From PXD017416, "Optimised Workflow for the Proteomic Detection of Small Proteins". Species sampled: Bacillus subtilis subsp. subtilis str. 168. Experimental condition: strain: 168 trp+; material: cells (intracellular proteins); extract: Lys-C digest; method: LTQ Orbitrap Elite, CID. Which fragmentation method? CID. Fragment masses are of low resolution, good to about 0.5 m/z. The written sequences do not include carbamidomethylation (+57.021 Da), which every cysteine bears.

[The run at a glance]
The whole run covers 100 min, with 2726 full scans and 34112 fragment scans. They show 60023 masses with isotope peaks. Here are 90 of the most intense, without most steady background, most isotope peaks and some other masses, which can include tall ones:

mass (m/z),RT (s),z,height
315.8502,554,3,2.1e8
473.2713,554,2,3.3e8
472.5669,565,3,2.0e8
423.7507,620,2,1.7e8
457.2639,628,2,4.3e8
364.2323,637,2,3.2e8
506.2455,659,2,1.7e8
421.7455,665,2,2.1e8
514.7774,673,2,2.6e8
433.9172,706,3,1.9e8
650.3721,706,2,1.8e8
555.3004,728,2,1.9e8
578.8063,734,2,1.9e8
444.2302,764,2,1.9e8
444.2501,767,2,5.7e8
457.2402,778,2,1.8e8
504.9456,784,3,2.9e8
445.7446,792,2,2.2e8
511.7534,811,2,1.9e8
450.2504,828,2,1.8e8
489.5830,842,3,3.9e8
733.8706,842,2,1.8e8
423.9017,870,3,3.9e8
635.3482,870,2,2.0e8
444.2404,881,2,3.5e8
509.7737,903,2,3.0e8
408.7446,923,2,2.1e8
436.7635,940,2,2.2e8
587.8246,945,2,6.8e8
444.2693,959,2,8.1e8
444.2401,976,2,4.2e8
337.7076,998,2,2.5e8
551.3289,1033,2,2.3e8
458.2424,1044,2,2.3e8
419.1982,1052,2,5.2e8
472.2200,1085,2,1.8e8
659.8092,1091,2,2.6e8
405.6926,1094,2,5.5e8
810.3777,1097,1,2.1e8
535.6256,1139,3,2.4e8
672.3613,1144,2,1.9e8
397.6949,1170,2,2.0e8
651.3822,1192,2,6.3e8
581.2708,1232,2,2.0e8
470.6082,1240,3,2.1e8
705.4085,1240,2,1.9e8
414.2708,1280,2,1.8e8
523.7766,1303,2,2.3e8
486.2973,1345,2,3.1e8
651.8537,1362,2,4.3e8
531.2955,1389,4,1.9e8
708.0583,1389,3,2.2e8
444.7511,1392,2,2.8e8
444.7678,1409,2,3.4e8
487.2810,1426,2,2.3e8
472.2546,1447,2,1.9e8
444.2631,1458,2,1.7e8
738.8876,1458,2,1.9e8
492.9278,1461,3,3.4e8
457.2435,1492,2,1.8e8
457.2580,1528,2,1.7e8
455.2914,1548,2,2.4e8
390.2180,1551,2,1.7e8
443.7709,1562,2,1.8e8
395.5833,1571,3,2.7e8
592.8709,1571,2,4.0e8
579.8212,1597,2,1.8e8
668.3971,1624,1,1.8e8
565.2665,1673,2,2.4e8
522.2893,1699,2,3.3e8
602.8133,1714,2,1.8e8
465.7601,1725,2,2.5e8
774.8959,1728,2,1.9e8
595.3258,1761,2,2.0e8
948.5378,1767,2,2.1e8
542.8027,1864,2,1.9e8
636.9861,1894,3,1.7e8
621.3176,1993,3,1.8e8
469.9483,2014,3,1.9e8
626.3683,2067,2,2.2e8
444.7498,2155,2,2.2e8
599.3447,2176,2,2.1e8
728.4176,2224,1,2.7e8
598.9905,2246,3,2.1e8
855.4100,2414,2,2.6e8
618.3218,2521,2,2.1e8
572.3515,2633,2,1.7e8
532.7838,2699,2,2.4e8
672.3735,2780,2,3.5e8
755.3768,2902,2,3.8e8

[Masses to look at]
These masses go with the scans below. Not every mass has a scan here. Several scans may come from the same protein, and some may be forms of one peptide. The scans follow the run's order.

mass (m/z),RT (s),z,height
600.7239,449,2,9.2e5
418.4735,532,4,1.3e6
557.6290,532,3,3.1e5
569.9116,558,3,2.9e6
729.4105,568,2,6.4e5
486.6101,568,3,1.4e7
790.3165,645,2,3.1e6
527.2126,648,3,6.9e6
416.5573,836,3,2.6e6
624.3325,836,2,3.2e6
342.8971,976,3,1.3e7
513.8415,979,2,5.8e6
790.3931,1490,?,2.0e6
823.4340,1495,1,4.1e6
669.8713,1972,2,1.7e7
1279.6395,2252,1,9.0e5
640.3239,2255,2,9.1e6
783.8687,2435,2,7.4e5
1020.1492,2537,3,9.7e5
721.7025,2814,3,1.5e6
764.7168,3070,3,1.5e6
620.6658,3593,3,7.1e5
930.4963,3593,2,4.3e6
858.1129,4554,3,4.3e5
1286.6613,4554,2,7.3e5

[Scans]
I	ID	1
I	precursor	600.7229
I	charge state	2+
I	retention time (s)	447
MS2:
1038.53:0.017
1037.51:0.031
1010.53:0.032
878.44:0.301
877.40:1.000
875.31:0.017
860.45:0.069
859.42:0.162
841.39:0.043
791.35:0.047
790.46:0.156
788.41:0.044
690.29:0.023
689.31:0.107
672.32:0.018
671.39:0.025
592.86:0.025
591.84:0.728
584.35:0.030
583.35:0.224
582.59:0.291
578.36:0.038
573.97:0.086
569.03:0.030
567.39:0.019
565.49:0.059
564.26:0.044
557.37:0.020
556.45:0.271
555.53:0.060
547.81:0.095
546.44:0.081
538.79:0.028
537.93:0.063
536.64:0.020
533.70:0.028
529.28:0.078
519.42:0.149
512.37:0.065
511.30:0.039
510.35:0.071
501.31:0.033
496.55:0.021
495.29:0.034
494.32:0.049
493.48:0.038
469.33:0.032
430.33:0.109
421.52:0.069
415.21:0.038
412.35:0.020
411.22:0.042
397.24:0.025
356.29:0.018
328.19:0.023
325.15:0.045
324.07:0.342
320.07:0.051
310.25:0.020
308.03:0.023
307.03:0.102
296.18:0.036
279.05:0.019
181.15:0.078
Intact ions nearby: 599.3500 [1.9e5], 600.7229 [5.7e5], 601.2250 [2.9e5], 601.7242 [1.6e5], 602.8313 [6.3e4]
Best hit: YCSTCNSHTA (99%)
Marked peaks:
877.40: y8
591.84: precursor-H2O++
324.07: b2
878.44: y8 13C
556.45: b9++
859.42: y8-H2O
790.46: y7
519.42: y9++
430.33: y8-H2O++
689.31: y6
529.28: y5
494.32: b4-H2O
791.35: y7 13C
411.22: b3
415.21: y4
296.18: a2
1010.53: b8
1037.51: y9
397.24: y4-H2O
671.39: y6-H2O
690.29: y6 13C
328.19: y3
1038.53: y9 13C

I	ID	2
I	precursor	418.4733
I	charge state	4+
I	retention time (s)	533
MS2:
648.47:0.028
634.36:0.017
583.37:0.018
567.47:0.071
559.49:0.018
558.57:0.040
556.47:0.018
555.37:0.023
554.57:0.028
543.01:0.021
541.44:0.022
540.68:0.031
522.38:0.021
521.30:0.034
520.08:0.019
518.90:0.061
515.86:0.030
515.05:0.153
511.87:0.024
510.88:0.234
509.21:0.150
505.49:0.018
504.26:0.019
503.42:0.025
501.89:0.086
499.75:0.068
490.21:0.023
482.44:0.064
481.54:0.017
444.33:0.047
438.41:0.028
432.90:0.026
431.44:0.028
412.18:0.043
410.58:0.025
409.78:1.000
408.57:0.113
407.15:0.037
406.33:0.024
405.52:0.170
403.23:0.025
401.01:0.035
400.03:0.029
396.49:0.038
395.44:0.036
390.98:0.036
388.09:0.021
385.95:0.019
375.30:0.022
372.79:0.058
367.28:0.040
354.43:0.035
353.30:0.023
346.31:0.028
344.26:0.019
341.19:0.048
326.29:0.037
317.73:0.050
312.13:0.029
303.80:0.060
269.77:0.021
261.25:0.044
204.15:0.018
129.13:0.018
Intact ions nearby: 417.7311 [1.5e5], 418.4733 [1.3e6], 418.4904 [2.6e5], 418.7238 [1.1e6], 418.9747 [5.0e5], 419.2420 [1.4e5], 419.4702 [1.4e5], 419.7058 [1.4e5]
Best hit: KSHANIGTIGHVDHGK (99%)
Marked peaks:
510.88: y10++
405.52: b8++
515.05: y15+++
509.21: b15+++ or y15-H2O+++
501.89: y10-H2O++
341.19: y3
353.30: b3

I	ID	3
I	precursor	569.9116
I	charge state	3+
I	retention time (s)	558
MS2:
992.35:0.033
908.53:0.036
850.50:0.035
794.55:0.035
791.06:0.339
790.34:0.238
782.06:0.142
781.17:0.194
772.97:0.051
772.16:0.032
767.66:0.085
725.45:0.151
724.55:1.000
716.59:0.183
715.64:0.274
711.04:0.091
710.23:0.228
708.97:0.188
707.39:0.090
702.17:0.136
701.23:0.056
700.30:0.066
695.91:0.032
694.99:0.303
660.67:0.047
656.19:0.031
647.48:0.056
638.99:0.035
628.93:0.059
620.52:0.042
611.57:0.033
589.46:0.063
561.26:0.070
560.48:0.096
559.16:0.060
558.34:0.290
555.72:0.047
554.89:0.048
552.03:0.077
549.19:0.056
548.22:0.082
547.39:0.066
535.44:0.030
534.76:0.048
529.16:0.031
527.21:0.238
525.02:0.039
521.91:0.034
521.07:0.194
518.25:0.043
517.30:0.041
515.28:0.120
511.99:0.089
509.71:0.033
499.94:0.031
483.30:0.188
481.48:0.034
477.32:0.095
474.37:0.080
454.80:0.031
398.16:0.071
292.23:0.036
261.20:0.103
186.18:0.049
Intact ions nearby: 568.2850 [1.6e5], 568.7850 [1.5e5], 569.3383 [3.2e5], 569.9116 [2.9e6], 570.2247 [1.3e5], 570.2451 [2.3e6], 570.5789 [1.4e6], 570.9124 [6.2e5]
Best hit: KYCSTCNSHTAHLE (99%)
Marked peaks:
724.55: b12++
715.64: b12-H2O++ or b12-NH3++
790.34: y13++
521.07: b13+++ or b4-H2O
781.17: b13++
708.97: y12++
483.30: b12+++
261.20: y2
707.39: y6
398.16: y3
628.93: y11++
534.76: y9++
292.23: b2
908.53: y8
794.55: y7
454.80: y8++

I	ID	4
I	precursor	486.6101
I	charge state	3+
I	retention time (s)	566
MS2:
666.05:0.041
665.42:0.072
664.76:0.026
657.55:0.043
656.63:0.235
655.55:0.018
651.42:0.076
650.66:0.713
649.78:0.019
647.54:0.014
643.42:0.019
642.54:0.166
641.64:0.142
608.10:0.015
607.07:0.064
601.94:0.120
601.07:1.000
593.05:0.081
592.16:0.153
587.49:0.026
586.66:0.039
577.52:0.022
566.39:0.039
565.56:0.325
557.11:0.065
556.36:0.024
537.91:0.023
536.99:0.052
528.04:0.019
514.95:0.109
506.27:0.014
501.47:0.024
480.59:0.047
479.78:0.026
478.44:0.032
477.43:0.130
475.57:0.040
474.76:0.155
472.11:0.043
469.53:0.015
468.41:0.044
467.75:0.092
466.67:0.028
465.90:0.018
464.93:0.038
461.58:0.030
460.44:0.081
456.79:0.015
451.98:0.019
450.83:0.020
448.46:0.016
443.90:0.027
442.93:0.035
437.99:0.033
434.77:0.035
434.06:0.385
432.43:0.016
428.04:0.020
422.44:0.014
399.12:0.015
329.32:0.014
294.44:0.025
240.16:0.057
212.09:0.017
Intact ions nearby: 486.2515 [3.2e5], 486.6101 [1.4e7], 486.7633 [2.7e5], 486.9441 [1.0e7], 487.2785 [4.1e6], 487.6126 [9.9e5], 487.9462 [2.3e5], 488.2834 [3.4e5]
Best hit: GTVATGRVERGQVK (99%)
Marked peaks:
601.07: y11++
650.66: y12++
434.06: y12+++
565.56: y10++
656.63: b13++
641.64: y12-H2O++
477.43: y8-H2O++
514.95: y9++
467.75: y13+++
240.16: b3-H2O

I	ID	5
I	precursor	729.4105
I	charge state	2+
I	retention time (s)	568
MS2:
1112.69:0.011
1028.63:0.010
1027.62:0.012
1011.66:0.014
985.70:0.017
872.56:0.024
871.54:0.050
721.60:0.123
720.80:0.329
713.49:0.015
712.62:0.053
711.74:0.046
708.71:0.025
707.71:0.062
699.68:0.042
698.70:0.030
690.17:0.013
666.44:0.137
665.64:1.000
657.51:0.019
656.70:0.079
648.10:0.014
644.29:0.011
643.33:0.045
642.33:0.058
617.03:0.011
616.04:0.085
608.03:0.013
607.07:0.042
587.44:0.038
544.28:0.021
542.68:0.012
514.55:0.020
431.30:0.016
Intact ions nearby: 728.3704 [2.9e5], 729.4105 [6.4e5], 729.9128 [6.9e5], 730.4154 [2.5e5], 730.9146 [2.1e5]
Best hit: GTVATGRVERGQVK (99%)
Marked peaks:
720.80: precursor-H2O++
871.54: b9
607.07: b12++
587.44: y5
872.56: b9 13C

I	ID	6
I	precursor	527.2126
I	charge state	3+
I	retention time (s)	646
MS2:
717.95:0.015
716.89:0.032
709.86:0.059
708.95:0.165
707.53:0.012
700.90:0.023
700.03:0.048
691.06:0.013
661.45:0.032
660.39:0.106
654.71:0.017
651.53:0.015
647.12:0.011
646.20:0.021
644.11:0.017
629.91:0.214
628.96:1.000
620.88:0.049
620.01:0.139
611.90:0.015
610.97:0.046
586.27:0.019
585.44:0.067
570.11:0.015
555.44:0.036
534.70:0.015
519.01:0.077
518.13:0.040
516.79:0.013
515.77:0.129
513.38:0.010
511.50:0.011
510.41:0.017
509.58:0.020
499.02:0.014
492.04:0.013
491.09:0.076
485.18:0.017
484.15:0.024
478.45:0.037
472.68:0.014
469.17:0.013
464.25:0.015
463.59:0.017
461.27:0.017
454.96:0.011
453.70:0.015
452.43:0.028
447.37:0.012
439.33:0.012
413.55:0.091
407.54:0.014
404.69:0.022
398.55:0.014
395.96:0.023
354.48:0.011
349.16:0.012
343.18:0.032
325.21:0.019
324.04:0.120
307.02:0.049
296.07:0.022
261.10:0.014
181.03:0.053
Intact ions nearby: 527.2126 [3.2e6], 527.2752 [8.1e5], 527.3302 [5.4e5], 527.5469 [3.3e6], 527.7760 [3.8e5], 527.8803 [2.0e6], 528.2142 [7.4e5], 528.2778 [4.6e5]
Compared with scan 3, the neutral mass is about 128.10 Da lighter. Recurring here: scan 3's y11++ and y12++. Shifted by that mass, divided by the ion's charge: scan 3's b12++ to 660.39 (b11++ here), b13++ to 716.89 (b12++ here).
Best hit: YCSTCNSHTAHLE (99%)
Marked peaks:
628.96: y11++
708.95: y12++
620.01: y11-H2O++
324.04: b2
660.39: b11++
585.44: y10++
716.89: b12++
296.07: a2

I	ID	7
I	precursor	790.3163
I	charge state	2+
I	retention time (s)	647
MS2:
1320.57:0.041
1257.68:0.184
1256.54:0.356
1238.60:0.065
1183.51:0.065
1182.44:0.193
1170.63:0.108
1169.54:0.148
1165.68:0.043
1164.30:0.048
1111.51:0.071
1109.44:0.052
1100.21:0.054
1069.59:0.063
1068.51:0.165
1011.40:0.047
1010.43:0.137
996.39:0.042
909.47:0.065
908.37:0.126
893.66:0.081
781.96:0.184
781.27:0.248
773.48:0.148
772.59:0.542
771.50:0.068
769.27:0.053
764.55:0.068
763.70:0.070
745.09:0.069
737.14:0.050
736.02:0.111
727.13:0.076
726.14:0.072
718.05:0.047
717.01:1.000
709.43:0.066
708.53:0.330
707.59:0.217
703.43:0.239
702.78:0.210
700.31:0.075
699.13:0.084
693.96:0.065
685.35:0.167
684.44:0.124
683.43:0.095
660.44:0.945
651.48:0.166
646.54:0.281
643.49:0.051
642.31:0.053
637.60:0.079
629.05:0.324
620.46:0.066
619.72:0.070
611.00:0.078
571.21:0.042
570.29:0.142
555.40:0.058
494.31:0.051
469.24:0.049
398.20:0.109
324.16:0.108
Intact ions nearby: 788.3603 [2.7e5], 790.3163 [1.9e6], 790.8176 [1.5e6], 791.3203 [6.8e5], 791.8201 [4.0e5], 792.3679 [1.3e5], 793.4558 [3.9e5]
The same neutral mass as scan 6, in a different charge state and at about the same time. Shared peaks include scan 6's b2, b11++, b12++ and y11++.
Best hit: YCSTCNSHTAHLE (99%)
Marked peaks:
717.01: b12++
660.44: b11++
1256.54: y11
629.05: y11++
781.27: precursor-H2O++
1182.44: b10
1257.68: y11 13C
1068.51: y9
1169.54: y10
570.29: y5
1010.43: b8
908.37: y8
398.20: y3
1170.63: y10 13C
324.16: b2
1111.51: b9
1183.51: b10 13C
909.47: y8 13C
1238.60: y11-H2O
1069.59: y9 13C
769.27: b6-NH3
494.31: b4-H2O
469.24: y4
1011.40: b8 13C
571.21: y5 13C

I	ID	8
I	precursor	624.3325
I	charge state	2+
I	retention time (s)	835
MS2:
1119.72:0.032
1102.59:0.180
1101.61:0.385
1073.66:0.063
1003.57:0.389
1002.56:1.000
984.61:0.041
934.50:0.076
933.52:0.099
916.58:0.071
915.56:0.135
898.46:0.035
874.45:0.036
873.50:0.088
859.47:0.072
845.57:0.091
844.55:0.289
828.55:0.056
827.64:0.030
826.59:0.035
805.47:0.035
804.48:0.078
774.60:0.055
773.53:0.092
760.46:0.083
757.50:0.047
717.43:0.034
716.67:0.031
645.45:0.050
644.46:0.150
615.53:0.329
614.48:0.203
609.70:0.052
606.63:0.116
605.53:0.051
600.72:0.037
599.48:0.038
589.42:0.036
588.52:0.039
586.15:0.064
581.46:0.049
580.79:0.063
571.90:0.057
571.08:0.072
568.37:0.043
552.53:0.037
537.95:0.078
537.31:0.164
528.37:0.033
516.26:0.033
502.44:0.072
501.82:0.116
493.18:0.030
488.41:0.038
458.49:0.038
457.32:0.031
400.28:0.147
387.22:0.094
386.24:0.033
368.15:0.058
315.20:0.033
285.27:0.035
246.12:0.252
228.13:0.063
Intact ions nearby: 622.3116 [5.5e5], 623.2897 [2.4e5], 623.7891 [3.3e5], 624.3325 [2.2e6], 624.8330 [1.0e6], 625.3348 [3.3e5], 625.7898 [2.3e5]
Best hit: SSASAAERLEVK (99%)
Marked peaks:
1002.56: y9 or b10
1101.61: b11
615.53: precursor-H2O++
844.55: y7
246.12: b3
1102.59: b11 13C
537.31: y10++
644.46: y5
915.56: y8
501.82: y9++ or b10++
387.22: y6++ or b5-NH3
773.53: y6
845.57: y7 13C
873.50: b9
760.46: b8
916.58: y8 13C
774.60: y6 13C
645.45: y5 13C
488.41: y4
874.45: b9 13C
898.46: y8-NH3
826.59: y7-H2O
386.24: b5-H2O
315.20: b4-H2O
457.32: b6-H2O

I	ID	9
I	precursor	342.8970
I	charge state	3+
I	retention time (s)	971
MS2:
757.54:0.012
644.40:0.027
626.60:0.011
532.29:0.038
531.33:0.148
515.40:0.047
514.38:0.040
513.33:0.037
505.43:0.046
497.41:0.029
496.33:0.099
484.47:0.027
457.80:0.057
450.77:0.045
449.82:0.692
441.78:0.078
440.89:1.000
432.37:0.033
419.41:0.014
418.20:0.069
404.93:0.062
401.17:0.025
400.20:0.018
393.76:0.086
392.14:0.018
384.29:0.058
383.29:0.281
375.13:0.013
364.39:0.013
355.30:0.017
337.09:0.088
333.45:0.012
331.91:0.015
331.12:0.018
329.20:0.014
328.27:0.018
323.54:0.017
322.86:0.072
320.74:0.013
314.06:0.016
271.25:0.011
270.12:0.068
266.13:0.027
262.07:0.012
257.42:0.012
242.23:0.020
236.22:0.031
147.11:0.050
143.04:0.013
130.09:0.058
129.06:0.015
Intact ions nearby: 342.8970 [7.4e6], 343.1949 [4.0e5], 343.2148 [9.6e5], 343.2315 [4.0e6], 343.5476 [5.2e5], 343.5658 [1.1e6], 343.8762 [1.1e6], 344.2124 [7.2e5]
Best hit: RILLLRDK (99%)
Marked peaks:
440.89: b7++
383.29: b3 or b6++
531.33: y4
496.33: b4
337.09: precursor-H2O+++
322.86: y5++
418.20: y3
270.12: b2
130.09: y1-NH3
147.11: y1
532.29: y4 13C
513.33: y4-H2O
497.41: b4 13C
644.40: y5
266.13: y4++
401.17: y3-NH3

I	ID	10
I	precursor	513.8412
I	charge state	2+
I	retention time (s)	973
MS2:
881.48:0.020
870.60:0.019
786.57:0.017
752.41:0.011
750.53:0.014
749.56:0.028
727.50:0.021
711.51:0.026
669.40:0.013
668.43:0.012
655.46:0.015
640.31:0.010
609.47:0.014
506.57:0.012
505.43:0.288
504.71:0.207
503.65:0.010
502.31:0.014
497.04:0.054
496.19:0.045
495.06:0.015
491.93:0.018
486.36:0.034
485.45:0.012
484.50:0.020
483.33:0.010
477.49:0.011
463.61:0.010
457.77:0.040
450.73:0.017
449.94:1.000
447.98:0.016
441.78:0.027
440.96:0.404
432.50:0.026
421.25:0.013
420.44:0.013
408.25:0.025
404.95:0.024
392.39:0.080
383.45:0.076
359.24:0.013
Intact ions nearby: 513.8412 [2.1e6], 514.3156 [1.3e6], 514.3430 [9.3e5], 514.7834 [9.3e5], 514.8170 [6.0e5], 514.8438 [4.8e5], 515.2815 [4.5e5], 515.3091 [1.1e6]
Best hit: RILLLRDK (95%)
Marked peaks:
440.96: b7++
504.71: precursor-H2O++
496.19: b4

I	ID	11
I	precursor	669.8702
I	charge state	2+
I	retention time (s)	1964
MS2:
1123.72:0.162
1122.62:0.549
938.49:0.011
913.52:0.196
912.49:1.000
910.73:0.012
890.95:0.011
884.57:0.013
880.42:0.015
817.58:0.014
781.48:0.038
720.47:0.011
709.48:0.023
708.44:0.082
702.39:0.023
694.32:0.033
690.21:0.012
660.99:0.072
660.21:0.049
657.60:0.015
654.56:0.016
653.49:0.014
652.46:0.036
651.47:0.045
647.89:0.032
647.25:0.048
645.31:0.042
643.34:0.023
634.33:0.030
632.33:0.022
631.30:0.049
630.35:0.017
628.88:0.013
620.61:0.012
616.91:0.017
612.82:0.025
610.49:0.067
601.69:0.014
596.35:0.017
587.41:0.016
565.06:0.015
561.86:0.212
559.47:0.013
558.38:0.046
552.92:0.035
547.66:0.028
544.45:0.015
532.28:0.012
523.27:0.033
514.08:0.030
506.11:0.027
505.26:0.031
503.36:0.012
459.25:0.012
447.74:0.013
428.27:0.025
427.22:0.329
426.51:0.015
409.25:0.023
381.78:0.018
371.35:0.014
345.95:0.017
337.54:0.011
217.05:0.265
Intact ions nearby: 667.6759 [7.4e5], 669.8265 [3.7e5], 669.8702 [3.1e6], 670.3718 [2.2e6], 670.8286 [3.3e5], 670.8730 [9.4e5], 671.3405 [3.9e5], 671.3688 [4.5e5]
Best hit: RSGASVSGPIPLPT (99%)
Marked peaks:
912.49: b10
1122.62: b12
427.22: y4
217.05: y2
561.86: b12++
913.52: b10 13C
1123.72: b12 13C
660.99: precursor-H2O++
558.38: b6
645.31: b7
694.32: y7
523.27: y5-NH3
505.26: b11++
428.27: y4 13C
702.39: b8
409.25: y4-H2O
559.47: b6 13C

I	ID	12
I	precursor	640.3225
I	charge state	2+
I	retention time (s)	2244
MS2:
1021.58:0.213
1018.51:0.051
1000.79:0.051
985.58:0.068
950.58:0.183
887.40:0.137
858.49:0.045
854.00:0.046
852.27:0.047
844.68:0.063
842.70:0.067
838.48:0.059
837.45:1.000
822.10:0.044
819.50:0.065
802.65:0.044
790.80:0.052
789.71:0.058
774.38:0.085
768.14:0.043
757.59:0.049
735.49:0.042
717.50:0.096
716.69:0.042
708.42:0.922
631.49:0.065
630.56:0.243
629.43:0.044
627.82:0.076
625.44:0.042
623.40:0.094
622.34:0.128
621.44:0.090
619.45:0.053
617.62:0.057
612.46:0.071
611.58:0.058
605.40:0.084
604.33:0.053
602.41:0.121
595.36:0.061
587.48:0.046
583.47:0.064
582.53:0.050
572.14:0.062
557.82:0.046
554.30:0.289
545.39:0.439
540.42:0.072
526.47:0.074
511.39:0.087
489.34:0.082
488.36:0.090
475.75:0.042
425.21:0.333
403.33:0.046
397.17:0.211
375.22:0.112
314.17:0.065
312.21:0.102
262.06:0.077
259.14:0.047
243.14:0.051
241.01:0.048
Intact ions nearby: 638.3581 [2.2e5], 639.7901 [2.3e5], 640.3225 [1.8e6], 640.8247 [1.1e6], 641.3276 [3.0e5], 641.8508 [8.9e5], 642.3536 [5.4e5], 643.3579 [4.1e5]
Best hit: EEALEYGLIDK (99%)
Marked peaks:
837.45: y7
708.42: y6
545.39: y5
425.21: b4-H2O
554.30: b5-H2O
1021.58: y9
950.58: y8
887.40: b8-H2O
375.22: y3
312.21: b3-H2O
488.36: y4
511.39: y9++
774.38: b7-H2O
262.06: y2
819.50: y7-H2O
838.48: y7 13C
1018.51: b9
241.01: b2-H2O
259.14: b2
735.49: b6
475.75: y8++

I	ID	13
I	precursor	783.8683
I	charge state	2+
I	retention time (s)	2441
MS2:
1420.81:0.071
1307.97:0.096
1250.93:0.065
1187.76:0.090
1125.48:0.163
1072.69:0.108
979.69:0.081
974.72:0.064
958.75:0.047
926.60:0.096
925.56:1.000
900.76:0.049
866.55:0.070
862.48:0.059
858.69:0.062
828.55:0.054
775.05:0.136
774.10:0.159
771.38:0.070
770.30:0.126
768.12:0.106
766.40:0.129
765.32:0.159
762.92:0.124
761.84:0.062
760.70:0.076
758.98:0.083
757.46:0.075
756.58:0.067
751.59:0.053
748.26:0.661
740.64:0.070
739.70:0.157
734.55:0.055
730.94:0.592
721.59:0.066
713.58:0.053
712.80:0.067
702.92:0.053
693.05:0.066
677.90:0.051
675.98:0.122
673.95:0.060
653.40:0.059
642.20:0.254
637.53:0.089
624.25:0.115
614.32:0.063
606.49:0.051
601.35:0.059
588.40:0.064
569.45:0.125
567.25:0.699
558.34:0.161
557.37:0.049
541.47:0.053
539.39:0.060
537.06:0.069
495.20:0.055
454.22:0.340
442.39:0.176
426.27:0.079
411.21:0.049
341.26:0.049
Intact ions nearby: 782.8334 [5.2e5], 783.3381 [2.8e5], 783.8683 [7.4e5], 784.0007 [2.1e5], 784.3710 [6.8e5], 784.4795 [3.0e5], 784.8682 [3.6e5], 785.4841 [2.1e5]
Best hit: SEYDFPGDDVPVVK (99%)
Marked peaks:
925.56: y9
642.20: b5
442.39: y4
1125.48: b10
675.98: y12++
624.25: b5-H2O
1072.69: y10
926.60: y9 13C
1187.76: y11
1420.81: b13
537.06: y10++
614.32: a5
495.20: b4
828.55: y8
541.47: y5

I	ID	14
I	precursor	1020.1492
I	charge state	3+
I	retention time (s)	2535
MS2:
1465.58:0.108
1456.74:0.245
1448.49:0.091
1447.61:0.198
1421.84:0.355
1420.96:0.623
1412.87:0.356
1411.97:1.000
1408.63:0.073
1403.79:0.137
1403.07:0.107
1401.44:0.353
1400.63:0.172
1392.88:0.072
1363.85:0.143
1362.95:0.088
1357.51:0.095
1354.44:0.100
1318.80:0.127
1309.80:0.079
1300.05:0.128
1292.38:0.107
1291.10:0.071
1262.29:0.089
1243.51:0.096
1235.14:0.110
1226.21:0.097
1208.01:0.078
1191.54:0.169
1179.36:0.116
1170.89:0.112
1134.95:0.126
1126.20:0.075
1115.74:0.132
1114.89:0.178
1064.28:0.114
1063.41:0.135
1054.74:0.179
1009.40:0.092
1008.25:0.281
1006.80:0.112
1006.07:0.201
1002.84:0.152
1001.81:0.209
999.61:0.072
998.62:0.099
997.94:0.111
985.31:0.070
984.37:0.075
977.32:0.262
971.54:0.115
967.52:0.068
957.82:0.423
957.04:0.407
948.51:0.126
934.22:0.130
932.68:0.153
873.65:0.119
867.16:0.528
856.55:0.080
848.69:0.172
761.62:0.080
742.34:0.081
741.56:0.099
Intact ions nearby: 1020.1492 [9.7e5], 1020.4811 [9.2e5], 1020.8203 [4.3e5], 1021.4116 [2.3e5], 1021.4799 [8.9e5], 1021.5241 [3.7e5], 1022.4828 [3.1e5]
Best hit: EQSDIQETVDVYRQYRDASEQ[Deamidated]LADAK (45%) or EQSDIQETVDVYRQYRDASEQLADAK isolated at M+1 (20%) or EQSDIQ[Deamidated]ETVDVYRQYRDASEQLADAK (10%) or EQSDIQETVDVYRQ[Deamidated]YRDASEQLADAK (10%) or other (15%)
Marked peaks, taking the likeliest candidate:
1420.96: b24++
867.16: y22+++
957.82: y16++
1401.44: y24++
1006.07: b16++ or y17-H2O++
1363.85: b23++
1063.41: b17++
1300.05: y22++
1465.58: y25++
1243.51: y21++
1357.51: y23++
1291.10: y22-H2O++

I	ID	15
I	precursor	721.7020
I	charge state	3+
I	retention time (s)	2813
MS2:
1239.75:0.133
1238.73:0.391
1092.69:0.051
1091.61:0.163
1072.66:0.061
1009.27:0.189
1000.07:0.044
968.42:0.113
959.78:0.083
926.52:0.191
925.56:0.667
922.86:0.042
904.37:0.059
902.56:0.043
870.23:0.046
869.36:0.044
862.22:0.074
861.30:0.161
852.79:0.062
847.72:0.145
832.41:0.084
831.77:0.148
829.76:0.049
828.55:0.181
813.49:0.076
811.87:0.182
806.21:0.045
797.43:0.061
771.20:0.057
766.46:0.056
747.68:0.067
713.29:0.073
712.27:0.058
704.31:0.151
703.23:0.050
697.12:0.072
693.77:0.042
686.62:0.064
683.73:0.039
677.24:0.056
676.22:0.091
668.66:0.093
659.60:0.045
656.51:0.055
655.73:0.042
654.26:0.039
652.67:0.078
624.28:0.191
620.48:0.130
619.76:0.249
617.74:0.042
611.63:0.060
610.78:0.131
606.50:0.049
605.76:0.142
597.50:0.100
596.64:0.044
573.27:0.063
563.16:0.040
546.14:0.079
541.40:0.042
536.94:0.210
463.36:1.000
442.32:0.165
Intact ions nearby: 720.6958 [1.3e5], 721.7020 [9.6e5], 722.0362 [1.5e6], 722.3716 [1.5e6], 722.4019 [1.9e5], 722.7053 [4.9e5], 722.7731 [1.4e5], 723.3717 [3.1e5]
Compared with scan 13, the neutral mass is about 596.36 Da heavier. Recurring here: that scan's y4, y5, y8, y9, y10, y10++ and y12++. Moved by the same mass: that scan's b4 to 1091.61 (b9 here), b5 to 1238.73 (b10 here).
Best hit: VRDLLSEYDFPGDDVPVVK (99%)
Marked peaks:
463.36: y9++
925.56: y9
1238.73: b10
619.76: b10++
536.94: y10++
926.52: y9 13C
1009.27: b18++
811.87: b14++
828.55: y8
442.32: y4
1091.61: b9
861.30: b15++
1239.75: b10 13C
597.50: b5
668.66: b11++
676.22: y12++
959.78: b17++
813.49: b7
697.12: b12++
1072.66: y10
656.51: y6
1092.69: b9 13C
541.40: y5

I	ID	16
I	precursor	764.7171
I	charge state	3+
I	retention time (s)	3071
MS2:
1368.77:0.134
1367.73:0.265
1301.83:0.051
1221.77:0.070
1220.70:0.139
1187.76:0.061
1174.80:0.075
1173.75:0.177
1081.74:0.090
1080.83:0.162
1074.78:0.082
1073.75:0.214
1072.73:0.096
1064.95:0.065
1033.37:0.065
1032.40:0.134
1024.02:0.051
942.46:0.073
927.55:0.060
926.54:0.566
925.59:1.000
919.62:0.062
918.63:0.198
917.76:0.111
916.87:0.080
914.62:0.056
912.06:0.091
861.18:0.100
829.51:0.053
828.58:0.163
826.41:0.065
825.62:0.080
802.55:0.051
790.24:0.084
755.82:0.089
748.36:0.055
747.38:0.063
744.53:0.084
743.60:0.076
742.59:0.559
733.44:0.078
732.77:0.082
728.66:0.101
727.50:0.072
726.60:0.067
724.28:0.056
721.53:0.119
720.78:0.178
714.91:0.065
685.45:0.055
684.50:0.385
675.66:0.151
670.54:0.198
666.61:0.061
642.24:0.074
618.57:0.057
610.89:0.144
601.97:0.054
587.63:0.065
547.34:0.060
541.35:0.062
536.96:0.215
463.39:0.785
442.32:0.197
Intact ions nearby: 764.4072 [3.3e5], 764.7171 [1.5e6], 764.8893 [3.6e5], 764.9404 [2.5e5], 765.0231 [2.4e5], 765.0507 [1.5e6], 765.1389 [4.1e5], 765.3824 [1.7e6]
Against scan 15, the neutral mass is about 129.05 Da heavier. The peaks in common include scan 15's y4, y5, y8, y9, y9++, y10 and y10++. Moved by the same mass, divided by the ion's charge: scan 15's b5 to 726.60 (b6 here), b7 to 942.46 (b8 here), b9 to 1220.70 (b10 here), b10 to 1367.73 (b11 here), b10++ to 684.50 (b11++ here).
Best hit: EVRDLLSEYDFPGDDVPVVK (99%)
Marked peaks:
925.59: y9
463.39: y9++
926.54: y9 13C
684.50: b11++
1367.73: b11
536.96: y10++
1073.75: b19++
442.32: y4
828.58: y8
675.66: b11-H2O++ or y12++
610.89: b10++
1220.70: b10
1368.77: b11 13C
1072.73: y10
732.77: b12++
942.46: b8
1221.77: b10 13C
726.60: b6
541.35: y5
1187.76: y11
914.62: a8
601.97: b10-H2O++
829.51: y8 13C

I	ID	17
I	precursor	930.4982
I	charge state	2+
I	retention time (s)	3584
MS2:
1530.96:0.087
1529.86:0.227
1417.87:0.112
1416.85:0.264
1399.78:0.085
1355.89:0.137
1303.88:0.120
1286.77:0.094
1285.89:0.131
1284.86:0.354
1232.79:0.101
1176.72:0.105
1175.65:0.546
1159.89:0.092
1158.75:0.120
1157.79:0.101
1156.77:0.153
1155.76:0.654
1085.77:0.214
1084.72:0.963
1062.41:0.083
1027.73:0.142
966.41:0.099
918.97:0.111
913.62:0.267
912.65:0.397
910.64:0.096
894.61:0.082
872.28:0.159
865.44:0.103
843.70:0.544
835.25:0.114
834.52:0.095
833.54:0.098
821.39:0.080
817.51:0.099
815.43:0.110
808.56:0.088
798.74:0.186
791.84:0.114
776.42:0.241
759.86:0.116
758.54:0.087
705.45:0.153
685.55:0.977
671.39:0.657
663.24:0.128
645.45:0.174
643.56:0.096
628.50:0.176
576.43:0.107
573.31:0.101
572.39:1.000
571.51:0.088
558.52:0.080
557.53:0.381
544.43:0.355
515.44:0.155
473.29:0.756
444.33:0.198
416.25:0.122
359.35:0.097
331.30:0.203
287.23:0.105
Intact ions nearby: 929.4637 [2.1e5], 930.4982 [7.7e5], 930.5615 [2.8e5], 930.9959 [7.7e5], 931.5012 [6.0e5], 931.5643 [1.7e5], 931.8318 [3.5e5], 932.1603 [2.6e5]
Best hit: LLDYAEAGDNIGALLRGV (99%)
Marked peaks:
685.55: y7
1084.72: y11
1155.76: y12
1175.65: b11
843.70: b16++
912.65: y9
557.53: y5
1284.86: y13
913.62: y9 13C
1416.85: b14
776.42: b7
1529.86: b15
1085.77: y11 13C
331.30: y3
444.33: y4
798.74: y8
628.50: y6
872.28: b17++
705.45: b6
1156.77: y12 13C
1027.73: y10
1355.89: y14
1285.89: y13 13C
1417.87: b14 13C
815.43: b8-H2O
576.43: b5
1176.72: b11 13C
1232.79: b12
817.51: y16++
833.54: b8
1530.96: b15 13C
758.54: b7-H2O
1399.78: b14-NH3
894.61: y9-H2O

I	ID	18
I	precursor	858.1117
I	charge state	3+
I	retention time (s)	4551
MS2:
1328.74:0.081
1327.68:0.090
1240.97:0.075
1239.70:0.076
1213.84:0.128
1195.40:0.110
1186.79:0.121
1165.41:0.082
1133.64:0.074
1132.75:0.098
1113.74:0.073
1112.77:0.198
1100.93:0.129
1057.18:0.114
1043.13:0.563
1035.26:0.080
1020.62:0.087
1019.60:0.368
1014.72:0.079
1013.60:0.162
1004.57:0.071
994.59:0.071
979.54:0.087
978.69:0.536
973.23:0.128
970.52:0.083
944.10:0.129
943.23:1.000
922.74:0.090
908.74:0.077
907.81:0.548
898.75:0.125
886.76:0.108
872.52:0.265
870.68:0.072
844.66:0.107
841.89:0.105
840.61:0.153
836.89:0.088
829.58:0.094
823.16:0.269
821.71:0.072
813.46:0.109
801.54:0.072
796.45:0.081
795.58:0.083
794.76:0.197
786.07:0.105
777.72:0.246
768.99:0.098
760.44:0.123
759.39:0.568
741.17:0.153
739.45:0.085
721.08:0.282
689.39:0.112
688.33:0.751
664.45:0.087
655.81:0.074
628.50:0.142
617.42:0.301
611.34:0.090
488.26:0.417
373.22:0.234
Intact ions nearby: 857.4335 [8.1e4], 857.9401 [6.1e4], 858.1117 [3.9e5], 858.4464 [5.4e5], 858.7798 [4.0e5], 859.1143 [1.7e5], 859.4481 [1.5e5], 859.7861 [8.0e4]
Best hit: AIDDNVANSIVSQLLFLAAEDPEK (99%)
Marked peaks:
943.23: b18++
688.33: y6
759.39: y7
1043.13: b20++
907.81: b17++
978.69: b19++
488.26: y4
1019.60: y9
617.42: y5
721.08: b14++
872.52: y8
777.72: b15++
373.22: y3
1112.77: b11
1013.60: b10
628.50: b6
1100.93: b21++
1213.84: b23++
973.23: y18++
898.75: b17-H2O++
760.44: y7 13C
689.39: y6 13C
813.46: b8
1132.75: y10
1327.68: b13
611.34: b6-NH3
664.45: b13++
1020.62: y9 13C
1328.74: b13 13C
1014.72: b10 13C
1133.64: y10 13C
1113.74: b11 13C

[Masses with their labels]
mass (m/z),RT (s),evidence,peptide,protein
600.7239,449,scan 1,YCSTCNSHTA,rpmGB
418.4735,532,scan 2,KSHANIGTIGHVDHGK,tuf
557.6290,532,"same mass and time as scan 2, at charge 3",KSHANIGTIGHVDHGK,tuf
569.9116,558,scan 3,KYCSTCNSHTAHLE,rpmGB
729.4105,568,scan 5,GTVATGRVERGQVK,tuf
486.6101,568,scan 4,GTVATGRVERGQVK,tuf
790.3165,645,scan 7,YCSTCNSHTAHLE,rpmGB
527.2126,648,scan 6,YCSTCNSHTAHLE,rpmGB
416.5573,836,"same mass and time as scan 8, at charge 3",SSASAAERLEVK,rpmGB
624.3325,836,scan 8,SSASAAERLEVK,rpmGB
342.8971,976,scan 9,RILLLRDK,clpP
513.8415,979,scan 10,RILLLRDK,clpP
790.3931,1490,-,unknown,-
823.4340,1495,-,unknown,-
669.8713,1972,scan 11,RSGASVSGPIPLPT,rpsJ
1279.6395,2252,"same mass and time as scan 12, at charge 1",EEALEYGLIDK,clpP
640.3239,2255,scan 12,EEALEYGLIDK,clpP
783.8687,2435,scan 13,SEYDFPGDDVPVVK,tuf
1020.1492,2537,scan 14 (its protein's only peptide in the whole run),EQSDIQETVDVYRQYRDASEQ[Deamidated]LADAK (modification uncertain),prfA (rests on one peptide)
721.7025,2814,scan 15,VRDLLSEYDFPGDDVPVVK,tuf
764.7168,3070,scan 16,EVRDLLSEYDFPGDDVPVVK,tuf
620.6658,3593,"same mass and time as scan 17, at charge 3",LLDYAEAGDNIGALLRGV,tuf
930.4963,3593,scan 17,LLDYAEAGDNIGALLRGV,tuf
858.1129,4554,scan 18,AIDDNVANSIVSQLLFLAAEDPEK,clpP
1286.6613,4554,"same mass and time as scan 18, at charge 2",AIDDNVANSIVSQLLFLAAEDPEK,clpP

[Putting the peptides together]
- Scans 1, 3, 6, 7 and 8: 4 peptides of Large ribosomal subunit protein bL33B (rpmGB, Q06798). These scans cover residues 22-47 of its 49 residues.
- Scans 2, 4, 5, 13, 15, 16 and 17: 6 peptides of Elongation factor Tu (tuf, P33166). These scans cover residues 10-25, 154-173, 226-239 and 267-284 of its 396 residues.
- Scans 9, 10, 12 and 18: 3 peptides of ATP-dependent Clp protease proteolytic subunit (clpP, P80244). These scans cover residues 35-58, 142-149 and 178-188 of its 197 residues.